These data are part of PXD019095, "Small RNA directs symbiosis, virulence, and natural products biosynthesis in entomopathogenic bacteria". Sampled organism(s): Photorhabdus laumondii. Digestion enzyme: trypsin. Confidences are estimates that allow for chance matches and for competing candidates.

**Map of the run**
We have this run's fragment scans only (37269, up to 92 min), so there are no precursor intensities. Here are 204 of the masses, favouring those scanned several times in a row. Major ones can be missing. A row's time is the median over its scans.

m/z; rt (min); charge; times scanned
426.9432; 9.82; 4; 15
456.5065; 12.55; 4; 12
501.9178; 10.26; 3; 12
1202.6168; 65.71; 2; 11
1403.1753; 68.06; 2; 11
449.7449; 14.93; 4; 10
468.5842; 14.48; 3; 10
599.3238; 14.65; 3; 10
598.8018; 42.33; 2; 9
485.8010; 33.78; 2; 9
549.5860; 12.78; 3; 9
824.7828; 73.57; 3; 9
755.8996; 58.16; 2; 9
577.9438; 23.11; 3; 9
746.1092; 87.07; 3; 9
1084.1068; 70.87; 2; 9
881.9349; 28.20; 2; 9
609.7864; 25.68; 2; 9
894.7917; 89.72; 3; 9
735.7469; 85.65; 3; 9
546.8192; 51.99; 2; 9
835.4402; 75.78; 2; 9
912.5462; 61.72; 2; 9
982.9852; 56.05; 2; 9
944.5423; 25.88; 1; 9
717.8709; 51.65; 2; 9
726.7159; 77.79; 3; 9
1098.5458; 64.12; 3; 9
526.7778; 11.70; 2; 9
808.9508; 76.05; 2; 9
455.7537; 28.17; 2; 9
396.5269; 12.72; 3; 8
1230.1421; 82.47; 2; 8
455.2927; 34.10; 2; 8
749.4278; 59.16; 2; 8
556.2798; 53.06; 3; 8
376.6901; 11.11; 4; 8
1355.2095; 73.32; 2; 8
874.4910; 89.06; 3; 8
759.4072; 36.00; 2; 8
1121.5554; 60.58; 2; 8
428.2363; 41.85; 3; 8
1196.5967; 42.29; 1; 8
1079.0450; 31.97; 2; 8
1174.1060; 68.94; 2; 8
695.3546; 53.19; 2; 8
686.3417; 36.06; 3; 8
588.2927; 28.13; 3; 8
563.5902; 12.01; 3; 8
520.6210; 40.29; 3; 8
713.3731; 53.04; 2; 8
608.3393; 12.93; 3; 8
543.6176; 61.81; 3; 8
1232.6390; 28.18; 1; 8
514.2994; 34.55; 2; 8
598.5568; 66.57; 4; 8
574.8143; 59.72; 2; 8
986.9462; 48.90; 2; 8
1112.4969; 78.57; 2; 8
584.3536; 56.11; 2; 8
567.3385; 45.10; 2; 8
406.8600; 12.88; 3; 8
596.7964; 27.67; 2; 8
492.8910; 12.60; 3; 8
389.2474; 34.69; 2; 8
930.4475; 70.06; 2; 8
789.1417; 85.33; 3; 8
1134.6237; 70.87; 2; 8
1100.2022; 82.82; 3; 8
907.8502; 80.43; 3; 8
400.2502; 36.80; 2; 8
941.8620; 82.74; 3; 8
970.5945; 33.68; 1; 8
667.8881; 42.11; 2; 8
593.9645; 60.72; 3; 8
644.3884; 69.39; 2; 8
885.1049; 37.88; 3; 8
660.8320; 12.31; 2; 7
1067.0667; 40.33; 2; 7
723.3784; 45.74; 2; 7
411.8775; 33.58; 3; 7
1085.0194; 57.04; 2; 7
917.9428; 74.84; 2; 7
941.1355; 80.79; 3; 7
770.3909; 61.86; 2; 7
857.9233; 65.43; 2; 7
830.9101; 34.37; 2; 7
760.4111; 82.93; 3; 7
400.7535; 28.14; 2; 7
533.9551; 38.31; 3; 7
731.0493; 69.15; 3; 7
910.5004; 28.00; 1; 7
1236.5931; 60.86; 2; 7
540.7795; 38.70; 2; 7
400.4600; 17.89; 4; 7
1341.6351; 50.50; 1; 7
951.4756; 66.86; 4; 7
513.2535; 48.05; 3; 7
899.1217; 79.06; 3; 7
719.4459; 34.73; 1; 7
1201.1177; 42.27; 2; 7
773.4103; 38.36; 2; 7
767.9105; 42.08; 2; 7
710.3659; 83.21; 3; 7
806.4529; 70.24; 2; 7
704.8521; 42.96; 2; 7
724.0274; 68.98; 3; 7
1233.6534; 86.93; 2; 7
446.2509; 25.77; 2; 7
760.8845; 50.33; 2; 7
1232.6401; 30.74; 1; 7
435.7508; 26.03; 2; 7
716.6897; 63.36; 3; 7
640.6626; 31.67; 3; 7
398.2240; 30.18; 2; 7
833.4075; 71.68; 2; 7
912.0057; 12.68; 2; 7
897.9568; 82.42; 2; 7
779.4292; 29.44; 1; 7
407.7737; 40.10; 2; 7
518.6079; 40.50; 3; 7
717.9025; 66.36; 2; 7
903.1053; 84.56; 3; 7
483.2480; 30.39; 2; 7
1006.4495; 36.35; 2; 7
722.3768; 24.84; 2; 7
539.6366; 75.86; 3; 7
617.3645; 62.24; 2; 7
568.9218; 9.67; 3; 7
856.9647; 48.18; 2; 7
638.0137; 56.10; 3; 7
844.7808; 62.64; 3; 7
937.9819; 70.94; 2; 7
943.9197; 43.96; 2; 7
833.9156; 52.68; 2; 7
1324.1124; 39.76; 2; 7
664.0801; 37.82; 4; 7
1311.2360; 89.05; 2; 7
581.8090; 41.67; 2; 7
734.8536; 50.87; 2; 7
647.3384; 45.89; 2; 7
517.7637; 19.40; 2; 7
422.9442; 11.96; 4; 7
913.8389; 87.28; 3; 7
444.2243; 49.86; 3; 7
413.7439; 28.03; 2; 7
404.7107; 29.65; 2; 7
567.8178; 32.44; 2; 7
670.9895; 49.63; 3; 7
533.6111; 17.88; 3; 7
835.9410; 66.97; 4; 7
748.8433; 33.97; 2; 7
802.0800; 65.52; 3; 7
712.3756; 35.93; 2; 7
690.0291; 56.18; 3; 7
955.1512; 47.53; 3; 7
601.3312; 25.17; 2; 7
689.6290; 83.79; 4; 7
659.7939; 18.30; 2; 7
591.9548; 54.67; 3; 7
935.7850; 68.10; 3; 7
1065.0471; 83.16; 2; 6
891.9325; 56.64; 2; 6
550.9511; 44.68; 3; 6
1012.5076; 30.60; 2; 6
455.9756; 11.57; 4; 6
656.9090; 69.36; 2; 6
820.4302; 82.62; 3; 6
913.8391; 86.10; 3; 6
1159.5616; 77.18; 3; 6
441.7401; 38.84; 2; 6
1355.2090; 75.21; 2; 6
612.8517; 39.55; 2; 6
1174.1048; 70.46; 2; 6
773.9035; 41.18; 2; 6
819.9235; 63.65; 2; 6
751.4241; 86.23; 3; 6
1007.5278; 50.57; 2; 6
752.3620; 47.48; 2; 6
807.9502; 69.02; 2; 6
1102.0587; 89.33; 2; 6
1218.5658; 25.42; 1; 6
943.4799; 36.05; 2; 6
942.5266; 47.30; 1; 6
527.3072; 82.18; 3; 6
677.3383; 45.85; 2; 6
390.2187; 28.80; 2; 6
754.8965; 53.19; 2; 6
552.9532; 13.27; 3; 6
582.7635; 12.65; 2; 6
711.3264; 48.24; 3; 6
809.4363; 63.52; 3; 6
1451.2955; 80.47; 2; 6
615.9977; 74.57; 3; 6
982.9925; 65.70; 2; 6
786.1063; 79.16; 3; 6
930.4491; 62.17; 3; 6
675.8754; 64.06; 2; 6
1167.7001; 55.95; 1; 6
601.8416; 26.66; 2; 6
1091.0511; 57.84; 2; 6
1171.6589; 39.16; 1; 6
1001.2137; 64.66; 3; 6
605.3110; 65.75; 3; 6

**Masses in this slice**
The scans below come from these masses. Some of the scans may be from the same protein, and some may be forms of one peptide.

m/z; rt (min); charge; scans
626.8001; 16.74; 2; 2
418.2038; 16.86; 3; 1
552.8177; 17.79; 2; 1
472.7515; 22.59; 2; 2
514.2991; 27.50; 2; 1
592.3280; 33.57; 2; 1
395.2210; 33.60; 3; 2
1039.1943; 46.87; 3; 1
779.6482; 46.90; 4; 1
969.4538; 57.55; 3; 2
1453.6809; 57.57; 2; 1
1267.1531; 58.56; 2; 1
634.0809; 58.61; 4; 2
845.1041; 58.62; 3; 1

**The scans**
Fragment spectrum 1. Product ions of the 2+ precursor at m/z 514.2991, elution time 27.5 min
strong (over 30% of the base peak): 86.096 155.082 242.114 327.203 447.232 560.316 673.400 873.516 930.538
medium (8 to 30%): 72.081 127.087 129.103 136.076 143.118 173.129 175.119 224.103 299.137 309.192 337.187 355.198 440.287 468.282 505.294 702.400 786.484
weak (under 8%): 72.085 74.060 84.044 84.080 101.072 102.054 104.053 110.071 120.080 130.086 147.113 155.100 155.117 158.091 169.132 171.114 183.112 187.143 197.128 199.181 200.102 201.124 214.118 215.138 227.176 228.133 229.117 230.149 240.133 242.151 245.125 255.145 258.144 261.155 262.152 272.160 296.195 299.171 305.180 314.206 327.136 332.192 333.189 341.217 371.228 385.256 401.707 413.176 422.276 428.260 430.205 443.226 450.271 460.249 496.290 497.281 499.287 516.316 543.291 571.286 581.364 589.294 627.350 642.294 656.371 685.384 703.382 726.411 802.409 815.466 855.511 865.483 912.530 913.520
What it could be:
  PGSILINASR (99%)
Peak annotations:
ion	m/z
y6+	673.400
y9+	930.538
y5+	560.316
b3+	242.114
L/I immonium	86.096
b2+	155.082
y8+	873.516
y4+	447.232
a4+	327.203
b4+	355.198
b3-H2O+	224.103
y7+	786.484
b4-H2O+	337.187
a2+	127.087
b5+	468.282
y1+	175.119
a5+	440.287
precursor-H2O++	505.294
internal SI-CO	173.129
y3+	333.189
internal IL-CO	199.181
y2+	262.152
internal SI	201.124
internal IL	227.176
y4-NH3+	430.205
b5-H2O+	450.271
a3+	214.118
y9-H2O+	912.530
y8-H2O++	428.260
y2-NH3+	245.125
internal GSIL	371.228
internal SIL-H2O	296.195
y9-H2O+ M+1	913.520
internal GSI-H2O	240.133
y6-NH3+	656.371
internal IN	228.133
y5-NH3+	543.291
internal GSI	258.144
internal SIL	314.206
y8-H2O+	855.511
y1-NH3+	158.091
internal INA	299.171
b6+	581.364
internal SI-H2O	183.112
internal LIN	341.217

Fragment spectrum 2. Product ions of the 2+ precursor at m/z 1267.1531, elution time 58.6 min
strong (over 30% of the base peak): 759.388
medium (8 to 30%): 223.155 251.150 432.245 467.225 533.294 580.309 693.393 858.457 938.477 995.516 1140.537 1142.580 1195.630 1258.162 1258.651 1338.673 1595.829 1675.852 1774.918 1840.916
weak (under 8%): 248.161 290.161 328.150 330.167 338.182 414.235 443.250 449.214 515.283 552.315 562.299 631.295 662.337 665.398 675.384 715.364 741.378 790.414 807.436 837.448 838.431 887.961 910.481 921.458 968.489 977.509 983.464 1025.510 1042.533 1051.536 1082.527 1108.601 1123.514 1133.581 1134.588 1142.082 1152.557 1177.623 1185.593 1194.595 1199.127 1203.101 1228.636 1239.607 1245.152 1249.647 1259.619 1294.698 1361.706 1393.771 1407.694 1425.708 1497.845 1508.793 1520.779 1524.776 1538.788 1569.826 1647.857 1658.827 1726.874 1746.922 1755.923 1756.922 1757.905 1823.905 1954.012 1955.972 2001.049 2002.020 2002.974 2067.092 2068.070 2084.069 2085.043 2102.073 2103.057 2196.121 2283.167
What it could be:
  HLSELLNMSDVVSLHVPETPSTK (99%)
Peak annotations:
ion	m/z
y7+	759.388
b16+	1774.918
y4+	432.245
precursor-NH3++	1258.651
b2+	251.150
b15+	1675.852
b6+	693.393
b5+	580.309
y11+	1195.630
y8+	858.457
y5+	533.294
y9+	995.516
b12+	1338.673
a2+	223.155
b10+	1140.537
y17+	1840.916
b8+	938.477
y21++ M+1	1142.580
y15+	1595.829
b4+	467.225
b7+	807.436
b11+	1239.607
b14+	1538.788
y13+	1393.771
y7-H2O+	741.378
y12+	1294.698
y21++	1142.082
y18+	1954.012
y16+	1726.874
a16+	1746.922
b13+	1425.708
a5+	552.315
b14-H2O+	1520.779
y21+	2283.167
b16-NH3+	1757.905
y10+	1108.601
b3+	338.182
b19+ M+1	2103.057
y14+	1508.793
b15++	838.431
a6+	665.398
b9+	1025.510
b16-H2O+	1756.922
b16++	887.961
y19+ M+1	2068.070
y19+	2067.092
b4-H2O+	449.214
b19+	2102.073
b19-NH3+	2085.043
a15+	1647.857
b13-H2O+	1407.694
internal LSE	330.167
y4-H2O+	414.235
y6+	662.337
b6-H2O+	675.384
b15-NH3+	1658.827
b19++	1051.536
b8-NH3+	921.458
y18-H2O++	968.489
y5-H2O+	515.283
b22-NH3++	1185.593
y2+	248.161
b5-H2O+	562.299
a8+	910.481
b19-H2O++	1042.533
y18++	977.509
internal PET	328.150
y11-H2O+	1177.623
b10-NH3+	1123.514
y20+	2196.121
b7-NH3+	790.414
internal LSEL	443.250

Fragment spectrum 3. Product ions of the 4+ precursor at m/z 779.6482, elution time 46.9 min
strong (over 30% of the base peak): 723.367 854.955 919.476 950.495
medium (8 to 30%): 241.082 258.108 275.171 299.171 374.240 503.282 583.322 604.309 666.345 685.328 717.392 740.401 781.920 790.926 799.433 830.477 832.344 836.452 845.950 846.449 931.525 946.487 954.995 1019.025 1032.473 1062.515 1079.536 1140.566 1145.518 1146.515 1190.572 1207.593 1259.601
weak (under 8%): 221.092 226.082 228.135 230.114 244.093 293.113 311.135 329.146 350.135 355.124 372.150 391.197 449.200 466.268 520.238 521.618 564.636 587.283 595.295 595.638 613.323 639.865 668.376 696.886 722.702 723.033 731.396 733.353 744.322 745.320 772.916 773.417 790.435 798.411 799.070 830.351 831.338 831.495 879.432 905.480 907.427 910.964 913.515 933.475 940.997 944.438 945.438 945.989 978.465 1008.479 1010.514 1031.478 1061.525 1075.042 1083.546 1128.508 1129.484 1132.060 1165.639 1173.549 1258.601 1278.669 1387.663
What it could be:
  KFDNVLLTPHIGGSTQEAQENIGYEVAGK (99%)
Peak annotations:
ion	m/z
y7+	723.367
b17++	919.476
b16++	854.955
y9+	950.495
y10+	1079.536
b18++	954.995
y3+	275.171
y8+	836.452
b15-H2O++	781.920
b5+	604.309
b8+	931.525
b16-NH3++	846.449
b7+	830.477
y11+	1207.593
y6+	666.345
y4+	374.240
b15++	790.926
internal QE	258.108
b6+	717.392
y5+	503.282
b21++	1140.566
b19++	1019.025
y11-NH3+	1190.572
b16-H2O++	845.950
b14++	740.401
b10++	583.322
y10-NH3+	1062.515
b18-NH3++	946.487
b22+++	798.411
internal DNV	329.146
b20+++ M+1	723.033
b20++	1083.546
y11-H2O++	595.295
internal GYE	350.135
b17+++	613.323
b17-NH3++	910.964
y10-H2O+	1061.525
b5-NH3+	587.283
y9-NH3+	933.475
b14-H2O++	731.396
b20+++	722.702
b18-H2O++	945.989
b3+	391.197
b19-NH3++	1010.514
b11++	639.865
internal GYEV	449.200
internal NI	228.135
b10+	1165.639
internal EN-H2O	226.082
b13++	696.886
internal GY	221.092
internal EN	244.093
internal QEN	372.150
internal TQ	230.114
b8++	466.268
b21-NH3++	1132.060
b20-NH3++	1075.042
b12++	668.376
internal YE	293.113
b8-H2O+	913.515

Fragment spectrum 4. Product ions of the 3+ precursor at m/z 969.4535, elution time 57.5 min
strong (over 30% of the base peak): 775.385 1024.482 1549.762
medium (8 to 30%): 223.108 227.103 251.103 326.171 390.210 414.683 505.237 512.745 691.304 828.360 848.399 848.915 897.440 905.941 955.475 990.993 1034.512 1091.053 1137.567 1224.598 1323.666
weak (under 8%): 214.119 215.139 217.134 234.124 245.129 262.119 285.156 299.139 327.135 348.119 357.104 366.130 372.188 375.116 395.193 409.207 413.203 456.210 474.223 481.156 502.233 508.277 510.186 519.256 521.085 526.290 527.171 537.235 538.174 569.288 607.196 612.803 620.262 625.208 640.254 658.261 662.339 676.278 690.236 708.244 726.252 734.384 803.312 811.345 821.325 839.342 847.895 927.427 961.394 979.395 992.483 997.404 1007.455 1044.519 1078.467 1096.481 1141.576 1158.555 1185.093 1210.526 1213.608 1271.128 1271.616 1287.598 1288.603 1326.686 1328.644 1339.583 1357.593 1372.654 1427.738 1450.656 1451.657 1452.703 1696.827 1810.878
What it could be:
  YSDN[+0.9840]GSTLSAVNFPEVSLPVHADDTNR (99%)
Peak annotations:
ion	m/z
y9+	1024.482
y14++	775.385
y14+	1549.762
y11+	1224.598
y19++	1034.512
y15++	848.915
y7+	828.360
y9++	512.745
y16++	905.941
y6+	691.304
y17++	955.475
y3+	390.210
y18++	990.993
y10+	1137.567
y4+	505.237
y20++	1091.053
internal PE	227.103
a2+	223.108
y7++	414.683
internal PEV	326.171
y12+	1323.666
b2+	251.103
y21++	1141.576
y5+	620.262
y13+	1452.703
y11++	612.803
y15+	1696.827
b3+	366.130
b13+	1357.593
b3-H2O+	348.119
y8+	927.427
y12++	662.339
b8-H2O+	821.325
y16+	1810.878
y22++	1185.093
internal PEVS	413.203
y10++	569.288
b7-H2O+	708.244
b8+	839.342
internal AVN	285.156
y23++	1213.608
internal SDN[+0.9840]G	375.116
internal VN	214.119
internal FP	245.129
internal SAVN	372.188
internal NF-CO	234.124
internal FP-CO	217.134
b4+	481.156
b5+	538.174
b12+	1210.526
b11+	1096.481
b13-H2O+	1339.583
b6-H2O+	607.196
a8+	811.345
b10-H2O+	979.395
b11-H2O+	1078.467
y9-NH3+	1007.455
internal PEVSL	526.290
b7+	726.252
internal TL	215.139
a5+	510.186
internal NF	262.119
b10+	997.404
b6+	625.208

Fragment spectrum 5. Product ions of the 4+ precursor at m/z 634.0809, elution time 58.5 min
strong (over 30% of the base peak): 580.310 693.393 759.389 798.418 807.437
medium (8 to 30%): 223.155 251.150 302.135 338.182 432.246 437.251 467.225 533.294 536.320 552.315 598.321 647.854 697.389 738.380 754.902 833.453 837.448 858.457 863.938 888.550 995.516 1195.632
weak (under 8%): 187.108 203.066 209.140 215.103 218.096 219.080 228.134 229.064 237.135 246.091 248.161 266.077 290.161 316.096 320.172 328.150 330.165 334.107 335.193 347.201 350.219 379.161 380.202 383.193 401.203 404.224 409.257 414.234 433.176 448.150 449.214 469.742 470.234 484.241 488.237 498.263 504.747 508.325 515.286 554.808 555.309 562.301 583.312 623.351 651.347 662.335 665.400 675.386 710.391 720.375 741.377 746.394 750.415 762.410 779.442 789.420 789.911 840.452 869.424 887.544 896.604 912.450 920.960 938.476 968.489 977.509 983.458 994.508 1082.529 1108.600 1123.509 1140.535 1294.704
Same neutral mass as scan 2, in a different charge state and at about the same time. Shared peaks include scan 2's y6+, y7+, y8+, y9+, y10+, y11+, y12+ and y18++.
What it could be:
  HLSELLNMSDVVSLHVPETPSTK (99%)
Peak annotations:
ion	m/z
y7+	759.389
b5+	580.310
b7+	807.437
b6+	693.393
y15++	798.418
b4+	467.225
y4+	432.246
y8+	858.457
b2+	251.150
y14++	754.902
y9+	995.516
y12++	647.854
y13++	697.389
y11+	1195.632
y11++	598.321
a5+	552.315
internal VSLH	437.251
y5+	533.294
y16++	863.938
b3+	338.182
a2+	223.155
internal SDV	302.135
y17++	920.960
internal LN	228.134
b5-H2O+	562.301
y9++	498.263
b7-H2O+	789.420
a6+	665.400
y7-H2O+	741.377
internal HV	237.135
internal NM-CO	218.096
internal VS	187.108
b10-NH3+	1123.509
y2+	248.161
internal NM	246.091
y10+	1108.600
b4-H2O+	449.214
y12+	1294.704
b10+	1140.535
b8++	469.742
internal SDVV	401.203
y17-NH3++	912.450
internal DV	215.103
b6-H2O+	675.386
y18-H2O++	968.489
a7+	779.442
b6++	347.201
b8+	938.476
y7++	380.202
internal MSD	334.107
internal SD	203.066
b3-H2O+	320.172
internal LSE	330.165
y15-NH3++	789.911
internal HV-CO	209.140
y4-H2O+	414.234
internal NMSD	448.150
internal LHV	350.219
internal MSD-H2O	316.096
y14-NH3++	746.394
y3+	335.193
y10++ M+1	555.309
y10++	554.808
b9-NH3++	504.747
y5-H2O+	515.286
y6+	662.335
y18++	977.509
internal MS	219.080
internal PET	328.150
y8-H2O+	840.452
internal MSDV	433.176
b7++	404.224

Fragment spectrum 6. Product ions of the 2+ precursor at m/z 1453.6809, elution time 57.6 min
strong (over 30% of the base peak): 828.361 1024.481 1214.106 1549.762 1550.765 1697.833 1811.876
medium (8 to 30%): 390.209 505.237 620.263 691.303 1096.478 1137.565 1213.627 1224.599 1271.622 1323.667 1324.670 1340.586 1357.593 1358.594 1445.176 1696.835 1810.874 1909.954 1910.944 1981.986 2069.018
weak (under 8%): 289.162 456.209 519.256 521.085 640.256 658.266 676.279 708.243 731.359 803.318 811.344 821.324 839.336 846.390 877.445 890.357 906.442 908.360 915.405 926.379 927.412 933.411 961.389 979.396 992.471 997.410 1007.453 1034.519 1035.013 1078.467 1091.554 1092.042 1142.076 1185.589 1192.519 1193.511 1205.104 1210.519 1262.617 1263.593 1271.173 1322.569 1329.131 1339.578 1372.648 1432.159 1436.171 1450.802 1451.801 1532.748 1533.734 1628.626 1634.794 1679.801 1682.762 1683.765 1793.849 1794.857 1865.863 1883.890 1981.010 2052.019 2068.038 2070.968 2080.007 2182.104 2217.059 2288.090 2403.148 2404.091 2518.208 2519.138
What it could be:
  YSDN[+0.9840]GSTLSAVNFPEVSLPVHADDTNR (25%)
  something unlisted (75%)
Peak annotations:
ion	m/z
y14+ M+1	1550.765
y9+	1024.481
y14+	1549.762
y16+ M+1	1811.876
y7+	828.361
y15+ M+1	1697.833
y11+	1224.599
y3+	390.209
y16+	1810.874
y4+	505.237
precursor-NH3++	1445.176
y6+	691.303
y15+	1696.835
b13+ M+1	1358.594
b13+	1357.593
y10+	1137.565
y12+ M+1	1324.670
y5+	620.263
y12+	1323.667
y17+	1909.954
b11+	1096.478
y19+	2068.038
b11-H2O+	1078.467
y23-NH3++	1205.104
y19++ M+1	1035.013
b12+	1210.519
b8-H2O+	821.324
b8+	839.336
y16-NH3+ M+1	1794.857
y9-NH3+	1007.453
y14-NH3+ M+1	1533.734
y14-NH3+	1532.748
b10-H2O+	979.396
b10+	997.410
y7-NH3+	811.344
b13-H2O+	1339.578
b18-NH3+	1865.863
b16+ M+1	1683.765
b12-NH3+	1193.511
y16-NH3+	1793.849
b9+	926.379
b9-H2O+	908.360
y24-NH3++	1262.617
y2+	289.162
y15-NH3+	1679.801
b12-H2O+	1192.519
b7-H2O+	708.243
b16+	1682.762
y19++	1034.519

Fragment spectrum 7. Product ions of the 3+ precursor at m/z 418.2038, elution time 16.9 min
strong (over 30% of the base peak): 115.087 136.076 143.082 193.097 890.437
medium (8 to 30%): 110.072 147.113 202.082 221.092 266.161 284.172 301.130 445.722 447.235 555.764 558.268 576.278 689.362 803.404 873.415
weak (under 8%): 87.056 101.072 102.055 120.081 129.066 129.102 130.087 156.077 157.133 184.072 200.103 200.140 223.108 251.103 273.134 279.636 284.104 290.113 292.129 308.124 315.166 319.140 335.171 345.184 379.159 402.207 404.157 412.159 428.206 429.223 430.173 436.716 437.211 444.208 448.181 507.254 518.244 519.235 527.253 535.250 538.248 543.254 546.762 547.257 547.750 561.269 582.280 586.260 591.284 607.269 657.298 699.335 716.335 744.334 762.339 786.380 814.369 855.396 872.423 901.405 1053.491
What it could be:
  AAGYSNIEYHK (99%)
Peak annotations:
ion	m/z
a2+	115.087
internal GY-CO	193.097
Y immonium	136.076
b2+	143.082
y7+	890.437
y4+	576.278
y2+	284.172
internal GY	221.092
y6+	803.404
y3+	447.235
y5+	689.362
y7++	445.722
y9++	555.764
H immonium	110.072
y1+	147.113
internal SN	202.082
internal YH	301.130
y2-H2O+	266.161
y4-H2O+	558.268
y7-NH3+	873.415
y8++	527.253
y1-NH3+	130.087
y1-H2O+	129.102
internal EYH	430.173
internal GYS	308.124
internal AG	129.066
y7-NH3++	437.211
E immonium	102.055
y10++	591.284
internal YS	251.103
N immonium	87.056
internal YS-CO	223.108
internal GYS-H2O	290.113
y7-H2O+	872.423
y6-NH3+	786.380
b3+	200.103
internal AGY	292.129
y7-H2O++	436.716
y8+	1053.491
internal AG-CO	101.072
y9-H2O++	546.762
internal SNIE	444.208
y6++	402.207
y4-H2O++	279.636
y8-H2O++	518.244
internal SNI	315.166
internal EYH-H2O	412.159
y5++	345.184
internal IEYH	543.254
internal AGYS	379.159
internal SN-H2O	184.072
internal YH-CO	273.134
y10-H2O++	582.280
y3-H2O+	429.223

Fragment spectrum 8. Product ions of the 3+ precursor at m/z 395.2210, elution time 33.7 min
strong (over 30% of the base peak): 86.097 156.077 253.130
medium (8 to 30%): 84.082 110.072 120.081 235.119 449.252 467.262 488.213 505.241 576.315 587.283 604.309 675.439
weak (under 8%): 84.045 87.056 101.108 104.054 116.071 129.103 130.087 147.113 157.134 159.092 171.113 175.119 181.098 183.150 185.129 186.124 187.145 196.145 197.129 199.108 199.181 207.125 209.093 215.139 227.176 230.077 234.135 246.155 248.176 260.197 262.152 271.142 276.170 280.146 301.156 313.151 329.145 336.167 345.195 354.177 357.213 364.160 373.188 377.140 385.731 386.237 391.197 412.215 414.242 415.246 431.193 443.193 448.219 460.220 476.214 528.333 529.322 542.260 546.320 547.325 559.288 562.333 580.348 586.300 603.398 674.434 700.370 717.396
Against scan 3, the neutral mass is about 1931.92 Da lighter. Shared peaks include scan 3's b3+, b5+ and b6+.
What it could be:
  KFDNVLLTPH (99%)
Peak annotations:
ion	m/z
L/I immonium	86.097
y2+	253.130
y1+	156.077
y2-H2O+	235.119
b5+	604.309
b4-NH3+	488.213
K-NH3 immonium	84.082
b4+	505.241
b5-NH3+	587.283
H immonium	110.072
F immonium	120.081
y4+	467.262
y4-H2O+	449.252
a5+	576.315
y3+	354.177
internal DNV	329.145
b3+	391.197
y3-H2O+	336.167
y5+	580.348
internal LL-CO	199.181
internal FDNV	476.214
internal LL	227.176
internal LT-H2O	197.129
internal FDN	377.140
b6+	717.396
internal DN	230.077
N immonium	87.056
internal TP	199.108
b3-H2O+	373.188
y4++	234.135
internal LT	215.139
b5-H2O+	586.300
a1+	101.108
a2+	248.176
internal TP-H2O	181.098
internal LT-CO	187.145
b6-NH3+	700.370
b2+	276.170
y5-H2O+	562.333
internal TP-CO	171.113

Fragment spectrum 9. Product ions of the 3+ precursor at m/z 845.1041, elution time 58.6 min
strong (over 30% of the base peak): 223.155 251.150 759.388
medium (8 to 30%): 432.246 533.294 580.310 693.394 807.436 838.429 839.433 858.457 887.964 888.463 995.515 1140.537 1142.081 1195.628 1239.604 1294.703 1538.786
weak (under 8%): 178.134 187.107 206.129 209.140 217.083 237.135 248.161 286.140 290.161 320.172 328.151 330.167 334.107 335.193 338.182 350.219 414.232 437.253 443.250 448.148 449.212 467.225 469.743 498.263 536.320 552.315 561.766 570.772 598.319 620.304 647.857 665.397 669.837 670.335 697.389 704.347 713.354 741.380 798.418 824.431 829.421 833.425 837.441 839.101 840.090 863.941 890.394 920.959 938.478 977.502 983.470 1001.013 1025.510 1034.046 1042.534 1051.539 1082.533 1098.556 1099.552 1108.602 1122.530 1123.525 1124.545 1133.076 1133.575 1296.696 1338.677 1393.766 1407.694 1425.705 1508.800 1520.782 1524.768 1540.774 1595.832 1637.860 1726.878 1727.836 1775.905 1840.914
The same neutral mass as scan 2, at another charge and at about the same time. Recurring here: scan 2's y12+, y13+, y14+, y15+, y16+, y17+, y18++ and y21++.
What it could be:
  HLSELLNMSDVVSLHVPETPSTK (99%)
Peak annotations:
ion	m/z
y7+	759.388
b2+	251.150
a2+	223.155
y4+	432.246
y9+	995.515
y8+	858.457
b10+	1140.537
precursor-NH3+++	839.433
y11+	1195.628
y21++	1142.081
b15++	838.429
b6+	693.394
b7+	807.436
b16++ M+1	888.463
y5+	533.294
b5+	580.310
b16++	887.964
b11+	1239.604
b14+	1538.786
y12+	1294.703
y18++	977.502
b13+	1425.705
b4+	467.225
b3+	338.182
internal LSE	330.167
b13-H2O+	1407.694
internal HV	237.135
y9++	498.263
y2+	248.161
precursor-H2O+++	839.101
y10+	1108.602
b14-H2O+	1520.782
b12+	1338.677
y21-NH3++	1133.575
b8+	938.478
y17++	920.959
y15+	1595.832
y7-H2O+	741.380
b11++	620.304
b10++	570.772
internal VSLH	437.253
internal HV-CO	209.140
internal SE	217.083
y19++	1034.046
y11++	598.319
y13++	697.389
y14+	1508.800
y12++	647.857
b15-H2O++	829.421
b8++	469.743
y17+	1840.914
internal LSEL	443.250
internal NMSD	448.148
y16++	863.941
a5+	552.315
y3+	335.193
b9+	1025.510
b12++ M+1	670.335
internal PET	328.151
b18++	1001.013
b3-H2O+	320.172
y20++	1098.556
y16+	1726.878
y21-H2O++	1133.076
b19++	1051.539
y13+	1393.766
internal LHV	350.219
b10-H2O+ M+1	1123.525
internal TPS	286.140
b13++	713.354
y4-H2O+	414.232
y15++	798.418
b4-H2O+	449.212
b12++	669.837
b13-H2O++	704.347
b19-H2O++	1042.534
b10-H2O+	1122.530
b10-H2O+ M+2	1124.545
a6+	665.397
internal MSD	334.107
b10-H2O++	561.766
internal VS	187.107

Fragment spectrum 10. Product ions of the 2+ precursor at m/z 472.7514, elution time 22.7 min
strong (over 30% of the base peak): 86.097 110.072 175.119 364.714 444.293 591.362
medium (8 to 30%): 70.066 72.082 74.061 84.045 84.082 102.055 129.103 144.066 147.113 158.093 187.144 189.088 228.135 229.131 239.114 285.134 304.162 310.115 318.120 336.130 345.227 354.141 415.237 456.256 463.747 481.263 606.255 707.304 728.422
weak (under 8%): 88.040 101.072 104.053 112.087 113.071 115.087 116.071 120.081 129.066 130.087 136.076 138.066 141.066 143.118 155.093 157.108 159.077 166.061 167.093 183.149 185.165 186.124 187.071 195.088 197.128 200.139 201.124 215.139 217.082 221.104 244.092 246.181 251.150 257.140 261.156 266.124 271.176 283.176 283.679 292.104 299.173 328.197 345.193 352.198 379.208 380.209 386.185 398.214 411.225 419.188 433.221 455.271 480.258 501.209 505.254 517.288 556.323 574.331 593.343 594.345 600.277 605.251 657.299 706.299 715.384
What it could be:
  DTHFVGIR (99%)
Peak annotations:
ion	m/z
L/I immonium	86.097
H immonium	110.072
y5+	591.362
y6++	364.714
y1+	175.119
y4+	444.293
b3+	354.141
V immonium	72.082
internal FVG	304.162
T immonium	74.061
y3+	345.227
y6+	728.422
y7++	415.237
b3-H2O+	336.130
y1-NH3+	158.093
a2+	189.088
internal TH	239.114
internal HF	285.134
precursor-H2O++	463.747
F immonium	120.081
internal HF-CO	257.140
b4+	501.209
a1+	88.040
y2-NH3+	271.176
b2+	217.082
R-NH3 immonium	112.087
y3-NH3+	328.197
y1-H2O+	157.108
y5-NH3+	574.331
b6+	657.299
b5+	600.277
internal THF	386.185
internal TH-H2O	221.104

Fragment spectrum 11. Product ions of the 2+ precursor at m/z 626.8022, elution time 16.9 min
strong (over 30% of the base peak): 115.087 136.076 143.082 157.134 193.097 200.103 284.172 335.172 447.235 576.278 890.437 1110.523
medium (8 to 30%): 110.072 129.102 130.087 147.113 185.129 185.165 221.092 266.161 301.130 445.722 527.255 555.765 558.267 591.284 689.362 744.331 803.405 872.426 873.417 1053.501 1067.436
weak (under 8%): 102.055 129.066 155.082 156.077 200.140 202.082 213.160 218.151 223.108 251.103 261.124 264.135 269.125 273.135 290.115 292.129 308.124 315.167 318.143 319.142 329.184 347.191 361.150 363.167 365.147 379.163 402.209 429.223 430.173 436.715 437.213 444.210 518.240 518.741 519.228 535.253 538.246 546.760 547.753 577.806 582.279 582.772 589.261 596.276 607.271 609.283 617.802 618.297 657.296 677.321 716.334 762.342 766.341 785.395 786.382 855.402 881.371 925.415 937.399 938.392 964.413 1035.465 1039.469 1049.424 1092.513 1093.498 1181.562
Same neutral mass as scan 7, in a different charge state and at about the same time. The peaks in common include that scan's y6+, y6++, y7+, y7++, y8+, y8++, y9++ and y10++.
What it could be:
  AAGYSNIEYHK (99%)
Peak annotations:
ion	m/z
y7+	890.437
Y immonium	136.076
a2+	115.087
b2+	143.082
internal GY-CO	193.097
b3+	200.103
y9+	1110.523
y2+	284.172
a4+	335.172
y4+	576.278
y3+	447.235
y6+	803.405
y1+	147.113
y9++	555.765
y5+	689.362
H immonium	110.072
y10++	591.284
internal GY	221.092
y2-H2O+	266.161
y8+	1053.501
y8++	527.255
y7++	445.722
y1-NH3+	130.087
y1-H2O+	129.102
internal YH	301.130
y7-NH3+	873.417
y7-H2O+	872.426
y4-H2O+	558.267
internal EYH	430.173
internal GYS	308.124
y9-H2O++	546.760
internal SN	202.082
y9-H2O+	1092.513
internal YS	251.103
b4+	363.167
y6-NH3+	786.382
internal AGY	292.129
internal SNIE	444.210
y10+	1181.562
y9-NH3+	1093.498
internal AG	129.066
internal GYS-H2O	290.115
y7-NH3++	437.213
y7-H2O++	436.715
E immonium	102.055
y6-H2O+	785.395
y3-H2O+	429.223
internal YS-CO	223.108
y6++	402.209
y8-NH3++	518.741
internal YH-CO	273.135
y10-NH3++	582.772
precursor-H2O++	617.802
y10-H2O++	582.279
internal YSN	365.147
internal SNI	315.167
b7+	677.321
internal AGYS	379.163

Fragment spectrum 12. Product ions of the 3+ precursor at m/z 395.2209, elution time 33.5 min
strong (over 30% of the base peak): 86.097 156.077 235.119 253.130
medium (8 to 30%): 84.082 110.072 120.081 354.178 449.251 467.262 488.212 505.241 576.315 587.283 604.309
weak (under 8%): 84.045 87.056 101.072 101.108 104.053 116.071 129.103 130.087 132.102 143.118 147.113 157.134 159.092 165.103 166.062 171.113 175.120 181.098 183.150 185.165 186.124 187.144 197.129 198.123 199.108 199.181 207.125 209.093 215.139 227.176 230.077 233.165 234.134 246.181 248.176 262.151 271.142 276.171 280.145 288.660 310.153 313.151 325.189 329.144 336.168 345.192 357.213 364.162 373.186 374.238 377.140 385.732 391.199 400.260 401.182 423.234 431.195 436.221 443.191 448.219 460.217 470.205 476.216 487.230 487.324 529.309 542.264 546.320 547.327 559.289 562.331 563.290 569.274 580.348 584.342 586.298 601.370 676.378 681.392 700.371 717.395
Same precursor as scan 8 and at about the same time. The peaks in common include that scan's b5+, b6+, y1+, y2+, y3+, y4+, y4++ and y5+.
What it could be:
  KFDNVLLTPH (99%)
Peak annotations:
ion	m/z
L/I immonium	86.097
y2+	253.130
y1+	156.077
y2-H2O+	235.119
b5+	604.309
K-NH3 immonium	84.082
b4-NH3+	488.212
b4+	505.241
F immonium	120.081
b5-NH3+	587.283
H immonium	110.072
y4+	467.262
y4-H2O+	449.251
y3+	354.178
a5+	576.315
y3-H2O+	336.168
y5+	580.348
b3+	391.199
internal LL-CO	199.181
internal DNV	329.144
b6+	717.395
internal LT-H2O	197.129
internal TP	199.108
N immonium	87.056
internal FDN	377.140
b3-H2O+	373.186
internal LT	215.139
internal DN	230.077
internal LL	227.176
internal FDNV	476.216
y5-H2O+	562.331
internal LT-CO	187.144
internal TP-CO	171.113
b5-H2O+	586.298
y4++	234.134
internal TP-H2O	181.098
b2+	276.171
a1+	101.108
a2+	248.176
b6-NH3+	700.371
b4-H2O+	487.230

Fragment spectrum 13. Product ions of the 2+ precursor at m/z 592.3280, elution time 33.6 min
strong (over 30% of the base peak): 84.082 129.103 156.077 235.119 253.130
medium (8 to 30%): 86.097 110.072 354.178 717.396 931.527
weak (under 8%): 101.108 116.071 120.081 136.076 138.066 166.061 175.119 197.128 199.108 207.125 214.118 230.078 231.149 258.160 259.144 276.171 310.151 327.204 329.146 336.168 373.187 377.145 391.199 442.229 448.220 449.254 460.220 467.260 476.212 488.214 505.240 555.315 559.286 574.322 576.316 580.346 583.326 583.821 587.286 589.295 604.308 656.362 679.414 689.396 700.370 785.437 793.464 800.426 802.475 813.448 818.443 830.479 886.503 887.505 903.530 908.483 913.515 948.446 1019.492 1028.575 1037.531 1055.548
Same neutral mass as scan 8, in a different charge state and at about the same time. The peaks in common include that scan's b4+, b5+, b6+, y1+, y2+, y3+, y4+ and y5+.
What it could be:
  KFDNVLLTPH (99%)
Peak annotations:
ion	m/z
y2+	253.130
y1+	156.077
K-NH3 immonium	84.082
y2-H2O+	235.119
H immonium	110.072
b8+	931.527
y3+	354.178
L/I immonium	86.097
b6+	717.396
b5+	604.308
b7+	830.479
y5+	580.346
precursor-NH3++	583.821
b8-H2O+	913.515
b3+	391.199
y8+	908.483
precursor-H2O++	583.326
b5-NH3+	587.286
F immonium	120.081
a1+	101.108
b2+	276.171
y9+	1055.548
internal DNVL	442.229
a5+	576.316
internal DNV	329.146
b4-NH3+	488.214
internal FDNV	476.212
y4+	467.260
b6-NH3+	700.370
y3-H2O+	336.168
y7+	793.464
y4-H2O+	449.254
a8+	903.530
a6+	689.396
b2-H2O+	258.160
internal FDN	377.145
a7+	802.475
y6+	679.414
b3-H2O+	373.187
internal DN	230.078
y1-H2O+	138.066
b7-NH3+	813.448
internal TP	199.108
internal NVL	327.204
internal NV	214.118
b9+	1028.575
y9-H2O+	1037.531
b4+	505.240
b2-NH3+	259.144

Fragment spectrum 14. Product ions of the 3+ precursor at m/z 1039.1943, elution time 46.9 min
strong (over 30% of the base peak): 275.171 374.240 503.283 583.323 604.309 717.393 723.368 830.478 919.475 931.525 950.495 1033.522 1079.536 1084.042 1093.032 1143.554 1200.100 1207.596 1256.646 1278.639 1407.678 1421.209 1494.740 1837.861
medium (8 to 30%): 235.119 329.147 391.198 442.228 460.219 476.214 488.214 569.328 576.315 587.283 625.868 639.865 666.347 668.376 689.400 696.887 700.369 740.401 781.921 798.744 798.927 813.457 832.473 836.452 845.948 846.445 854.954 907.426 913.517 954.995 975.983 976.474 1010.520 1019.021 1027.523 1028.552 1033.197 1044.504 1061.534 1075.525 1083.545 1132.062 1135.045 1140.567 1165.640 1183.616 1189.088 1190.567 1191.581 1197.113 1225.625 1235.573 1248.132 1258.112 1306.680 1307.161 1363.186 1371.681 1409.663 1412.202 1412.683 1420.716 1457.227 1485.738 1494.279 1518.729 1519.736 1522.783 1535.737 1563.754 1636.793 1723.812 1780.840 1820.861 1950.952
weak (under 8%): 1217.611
Same neutral mass as scan 3, at another charge and at about the same time. The peaks in common include scan 3's y4+, y5+, y6+, y7+, y8+, y9+, y10+ and y11+.
What it could be:
  KFDNVLLTPHIGGSTQEAQENIGYEVAGK (99%)
Peak annotations:
ion	m/z
y21++	1093.032
y7+	723.368
b8+	931.525
y3+	275.171
b10++	583.323
precursor-NH3+++	1033.522
y18+	1837.861
y12+	1278.639
b7+	830.478
y24++	1256.646
y10+	1079.536
b26++	1421.209
y9+	950.495
y4+	374.240
b17++	919.475
b5+	604.309
y11+	1207.596
y13+	1407.678
b6+	717.393
y22++	1143.554
y5+	503.283
b20++ M+1	1084.042
y23++	1200.100
b3+	391.198
b18++	954.995
b5-NH3+	587.283
y8+	836.452
b10+	1165.640
b21++	1140.567
b22++	1197.113
y20++	1044.504
precursor-H2O+++	1033.197
b19++	1019.021
b25++	1371.681
y26++	1363.186
b4-NH3+	488.214
b20++	1083.545
b16++	854.954
b11++	639.865
y6+	666.347
b8-H2O+	913.517
y27++	1420.716
a5+	576.315
internal PH	235.119
y14+	1535.737
y23-NH3++	1191.581
y17+	1780.840
b23++	1225.625
b24++	1307.161
b6-NH3+	700.369
y11-NH3+	1190.567
y19+	1950.952
b12++	668.376
y15+	1636.793
b16-NH3++	846.445
y19++ M+1	976.474
b15-H2O++	781.921
internal DNV	329.147
y28-NH3++	1485.738
b14++	740.401
y24-NH3++	1248.132
b19-NH3++	1010.520
y22-NH3++	1135.045
b13++	696.887
b26-NH3++	1412.683
internal FDNV	476.214
y16+	1723.812
y19++	975.983
y10-H2O+	1061.534
b21-NH3++	1132.062
b7-NH3+	813.457
a6+	689.400
b26-H2O++	1412.202
internal DNVL	442.228
b16-H2O++	845.948

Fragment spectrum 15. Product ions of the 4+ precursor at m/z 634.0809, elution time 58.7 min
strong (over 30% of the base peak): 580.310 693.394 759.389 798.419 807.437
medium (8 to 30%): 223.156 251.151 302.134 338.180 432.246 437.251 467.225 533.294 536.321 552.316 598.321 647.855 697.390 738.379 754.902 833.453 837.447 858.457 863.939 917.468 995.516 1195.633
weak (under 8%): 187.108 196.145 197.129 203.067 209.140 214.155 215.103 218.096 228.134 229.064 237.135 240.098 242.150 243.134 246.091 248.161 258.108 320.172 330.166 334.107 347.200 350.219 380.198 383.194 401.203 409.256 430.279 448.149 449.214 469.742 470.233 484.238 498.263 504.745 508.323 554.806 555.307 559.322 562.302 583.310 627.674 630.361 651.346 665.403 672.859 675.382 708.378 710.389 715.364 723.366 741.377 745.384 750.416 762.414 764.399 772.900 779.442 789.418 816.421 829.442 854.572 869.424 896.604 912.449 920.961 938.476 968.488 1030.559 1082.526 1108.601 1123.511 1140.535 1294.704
Same precursor as scan 5 and at about the same time. The peaks in common include scan 5's y11++, y12+, y12++, y13++, y14++, y15++, y16++ and y17++.
What it could be:
  HLSELLNMSDVVSLHVPETPSTK (99%)
Peak annotations:
ion	m/z
y7+	759.389
b5+	580.310
b7+	807.437
b6+	693.394
y15++	798.419
b4+	467.225
y4+	432.246
b2+	251.151
y8+	858.457
y9+	995.516
y14++	754.902
y12++	647.855
y11+	1195.633
y11++	598.321
a5+	552.316
y5+	533.294
y13++	697.390
internal VSLH	437.251
y16++	863.939
b3+	338.180
a2+	223.156
internal SDV	302.134
internal LN	228.134
b5-H2O+	562.302
y17++	920.961
y7-H2O+	741.377
internal NM-CO	218.096
y9++	498.263
a6+	665.403
internal HV	237.135
internal VS	187.108
y2+	248.161
b4-H2O+	449.214
b10-NH3+	1123.511
y10+	1108.601
internal NM	246.091
a7+	779.442
b10+	1140.535
y12+	1294.704
b6-H2O+	675.382
internal SDVV	401.203
b8++	469.742
internal DV	215.103
internal VP	197.129
internal MSD	334.107
b8+	938.476
y7++	380.198
internal HV-CO	209.140
b6++	347.200
y18-H2O++	968.488
internal SD	203.067
b3-H2O+	320.172
internal LHV	350.219
y17-NH3++	912.449
internal NMSD	448.149
internal EL	243.134
b9-NH3++	504.745
internal LSE	330.166
y10++ M+1	555.307
y10++	554.806

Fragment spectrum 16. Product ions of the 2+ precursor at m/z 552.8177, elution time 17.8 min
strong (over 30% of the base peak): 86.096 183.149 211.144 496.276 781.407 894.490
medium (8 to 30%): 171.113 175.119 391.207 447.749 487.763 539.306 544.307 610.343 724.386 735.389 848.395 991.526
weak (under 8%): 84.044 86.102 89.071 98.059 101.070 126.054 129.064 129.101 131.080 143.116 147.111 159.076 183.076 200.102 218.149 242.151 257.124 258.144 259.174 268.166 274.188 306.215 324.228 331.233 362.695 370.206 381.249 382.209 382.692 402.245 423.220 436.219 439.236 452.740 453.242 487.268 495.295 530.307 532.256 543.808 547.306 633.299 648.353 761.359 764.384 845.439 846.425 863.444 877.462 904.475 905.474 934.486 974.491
What it could be:
  LPLGNAHQVR (99%)
Peak annotations:
ion	m/z
y9++	496.276
y7+	781.407
L/I immonium	86.096
a2+	183.149
y8+	894.490
b2+	211.144
y8++	447.749
y7++	391.207
y9-NH3++	487.763
y4+	539.306
y1+	175.119
y6+	724.386
y5+	610.343
precursor-NH3++	544.307
y3+	402.245
Q immonium	101.070
internal PLG	268.166
precursor-H2O++	543.808
y2+	274.188
internal PLGN	382.209
internal PLGNA	453.242
b3+	324.228
y8-NH3+	877.462
Q-NH3 immonium	84.044
y7-NH3+	764.384
y7-NH3++	382.692
b3-H2O+	306.215
y6++	362.695
b5+	495.295
y8-NH3++	439.236
b4+	381.249
Likely co-fragmented peptide: LGAQSTSELAK (2+, m/z 552.80): y1+ 147.111, b2+ 171.113, y2+ 218.149, b3+ 242.151, y3+ 331.233, b4+ 370.206, y5+ 547.306, y6+ 648.353, y7+ 735.389, y8+ 863.444, y9+ 934.486

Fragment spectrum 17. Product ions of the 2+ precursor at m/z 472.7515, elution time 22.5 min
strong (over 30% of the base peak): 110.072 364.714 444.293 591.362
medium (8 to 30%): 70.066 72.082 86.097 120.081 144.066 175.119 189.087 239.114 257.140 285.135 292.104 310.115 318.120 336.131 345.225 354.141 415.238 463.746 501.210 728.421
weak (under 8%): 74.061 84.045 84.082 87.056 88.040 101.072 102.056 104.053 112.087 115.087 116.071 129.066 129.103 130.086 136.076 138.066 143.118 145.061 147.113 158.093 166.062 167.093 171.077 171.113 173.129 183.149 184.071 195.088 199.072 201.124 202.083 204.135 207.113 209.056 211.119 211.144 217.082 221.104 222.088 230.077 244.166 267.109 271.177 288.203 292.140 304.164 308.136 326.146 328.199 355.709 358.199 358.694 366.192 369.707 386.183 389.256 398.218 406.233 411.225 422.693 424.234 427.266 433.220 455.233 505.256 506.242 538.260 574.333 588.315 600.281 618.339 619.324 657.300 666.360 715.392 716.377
Same precursor as scan 10 and at about the same time. The peaks in common include that scan's b6+, y1+, y3+, y4+, y5+, y6+, y6++ and y7++.
What it could be:
  DTHFVGIR (99%)
Peak annotations:
ion	m/z
y6++	364.714
H immonium	110.072
y5+	591.362
y4+	444.293
y1+	175.119
b3+	354.141
L/I immonium	86.097
y3+	345.225
y7++	415.238
V immonium	72.082
b3-H2O+	336.131
a2+	189.087
y6+	728.421
internal TH	239.114
internal HF	285.135
F immonium	120.081
precursor-H2O++	463.746
internal HF-CO	257.140
b4+	501.210
y1-NH3+	158.093
T immonium	74.061
a1+	88.040
y3-NH3+	328.199
b2+	217.082
y2+	288.203
internal TH-CO	211.119
internal FVG	304.164
y2-NH3+	271.177
b6+	657.300
y5-NH3+	574.333
R-NH3 immonium	112.087
y4-NH3+	427.266
internal THF	386.183
internal GI	171.113
b2-H2O+	199.072
b5+	600.281
internal GI-CO	143.118
y7-H2O++	406.233
internal TH-H2O	221.104
a3+	326.146

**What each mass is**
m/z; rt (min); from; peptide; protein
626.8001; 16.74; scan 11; AAGYSNIEYHK; serA
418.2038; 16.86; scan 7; AAGYSNIEYHK; serA
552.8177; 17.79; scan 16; LPLGNAHQVR; serA
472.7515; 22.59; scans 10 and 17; DTHFVGIR; serA
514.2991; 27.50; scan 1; PGSILINASR; serA
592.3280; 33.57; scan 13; KFDNVLLTPH; serA
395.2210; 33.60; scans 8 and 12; KFDNVLLTPH; serA
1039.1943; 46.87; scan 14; KFDNVLLTPHIGGSTQEAQENIGYEVAGK; serA
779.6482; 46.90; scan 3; KFDNVLLTPHIGGSTQEAQENIGYEVAGK; serA
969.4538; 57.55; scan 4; YSDN[+0.9840]GSTLSAVNFPEVSLPVHADDTNR; serA
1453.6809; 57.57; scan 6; YSDN[+0.9840]GSTLSAVNFPEVSLPVHADDTNR (only a guess); serA, if the peptide is right
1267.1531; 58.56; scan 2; HLSELLNMSDVVSLHVPETPSTK; serA
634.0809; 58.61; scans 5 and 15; HLSELLNMSDVVSLHVPETPSTK; serA
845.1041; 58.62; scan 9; HLSELLNMSDVVSLHVPETPSTK; serA

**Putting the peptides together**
- Scans 1, 2, 3, 4, 5, 7, 8, 9, 10, 11, 12, 13, 14, 15, 16 and 17: 8 peptides of D-3-phosphoglycerate dehydrogenase (serA, A0A6L9JLX6). These scans cover residues 29-39, 53-60, 186-218, 231-240, 283-311 and 315-341 of its 413 residues. Scan 6 may belong here too.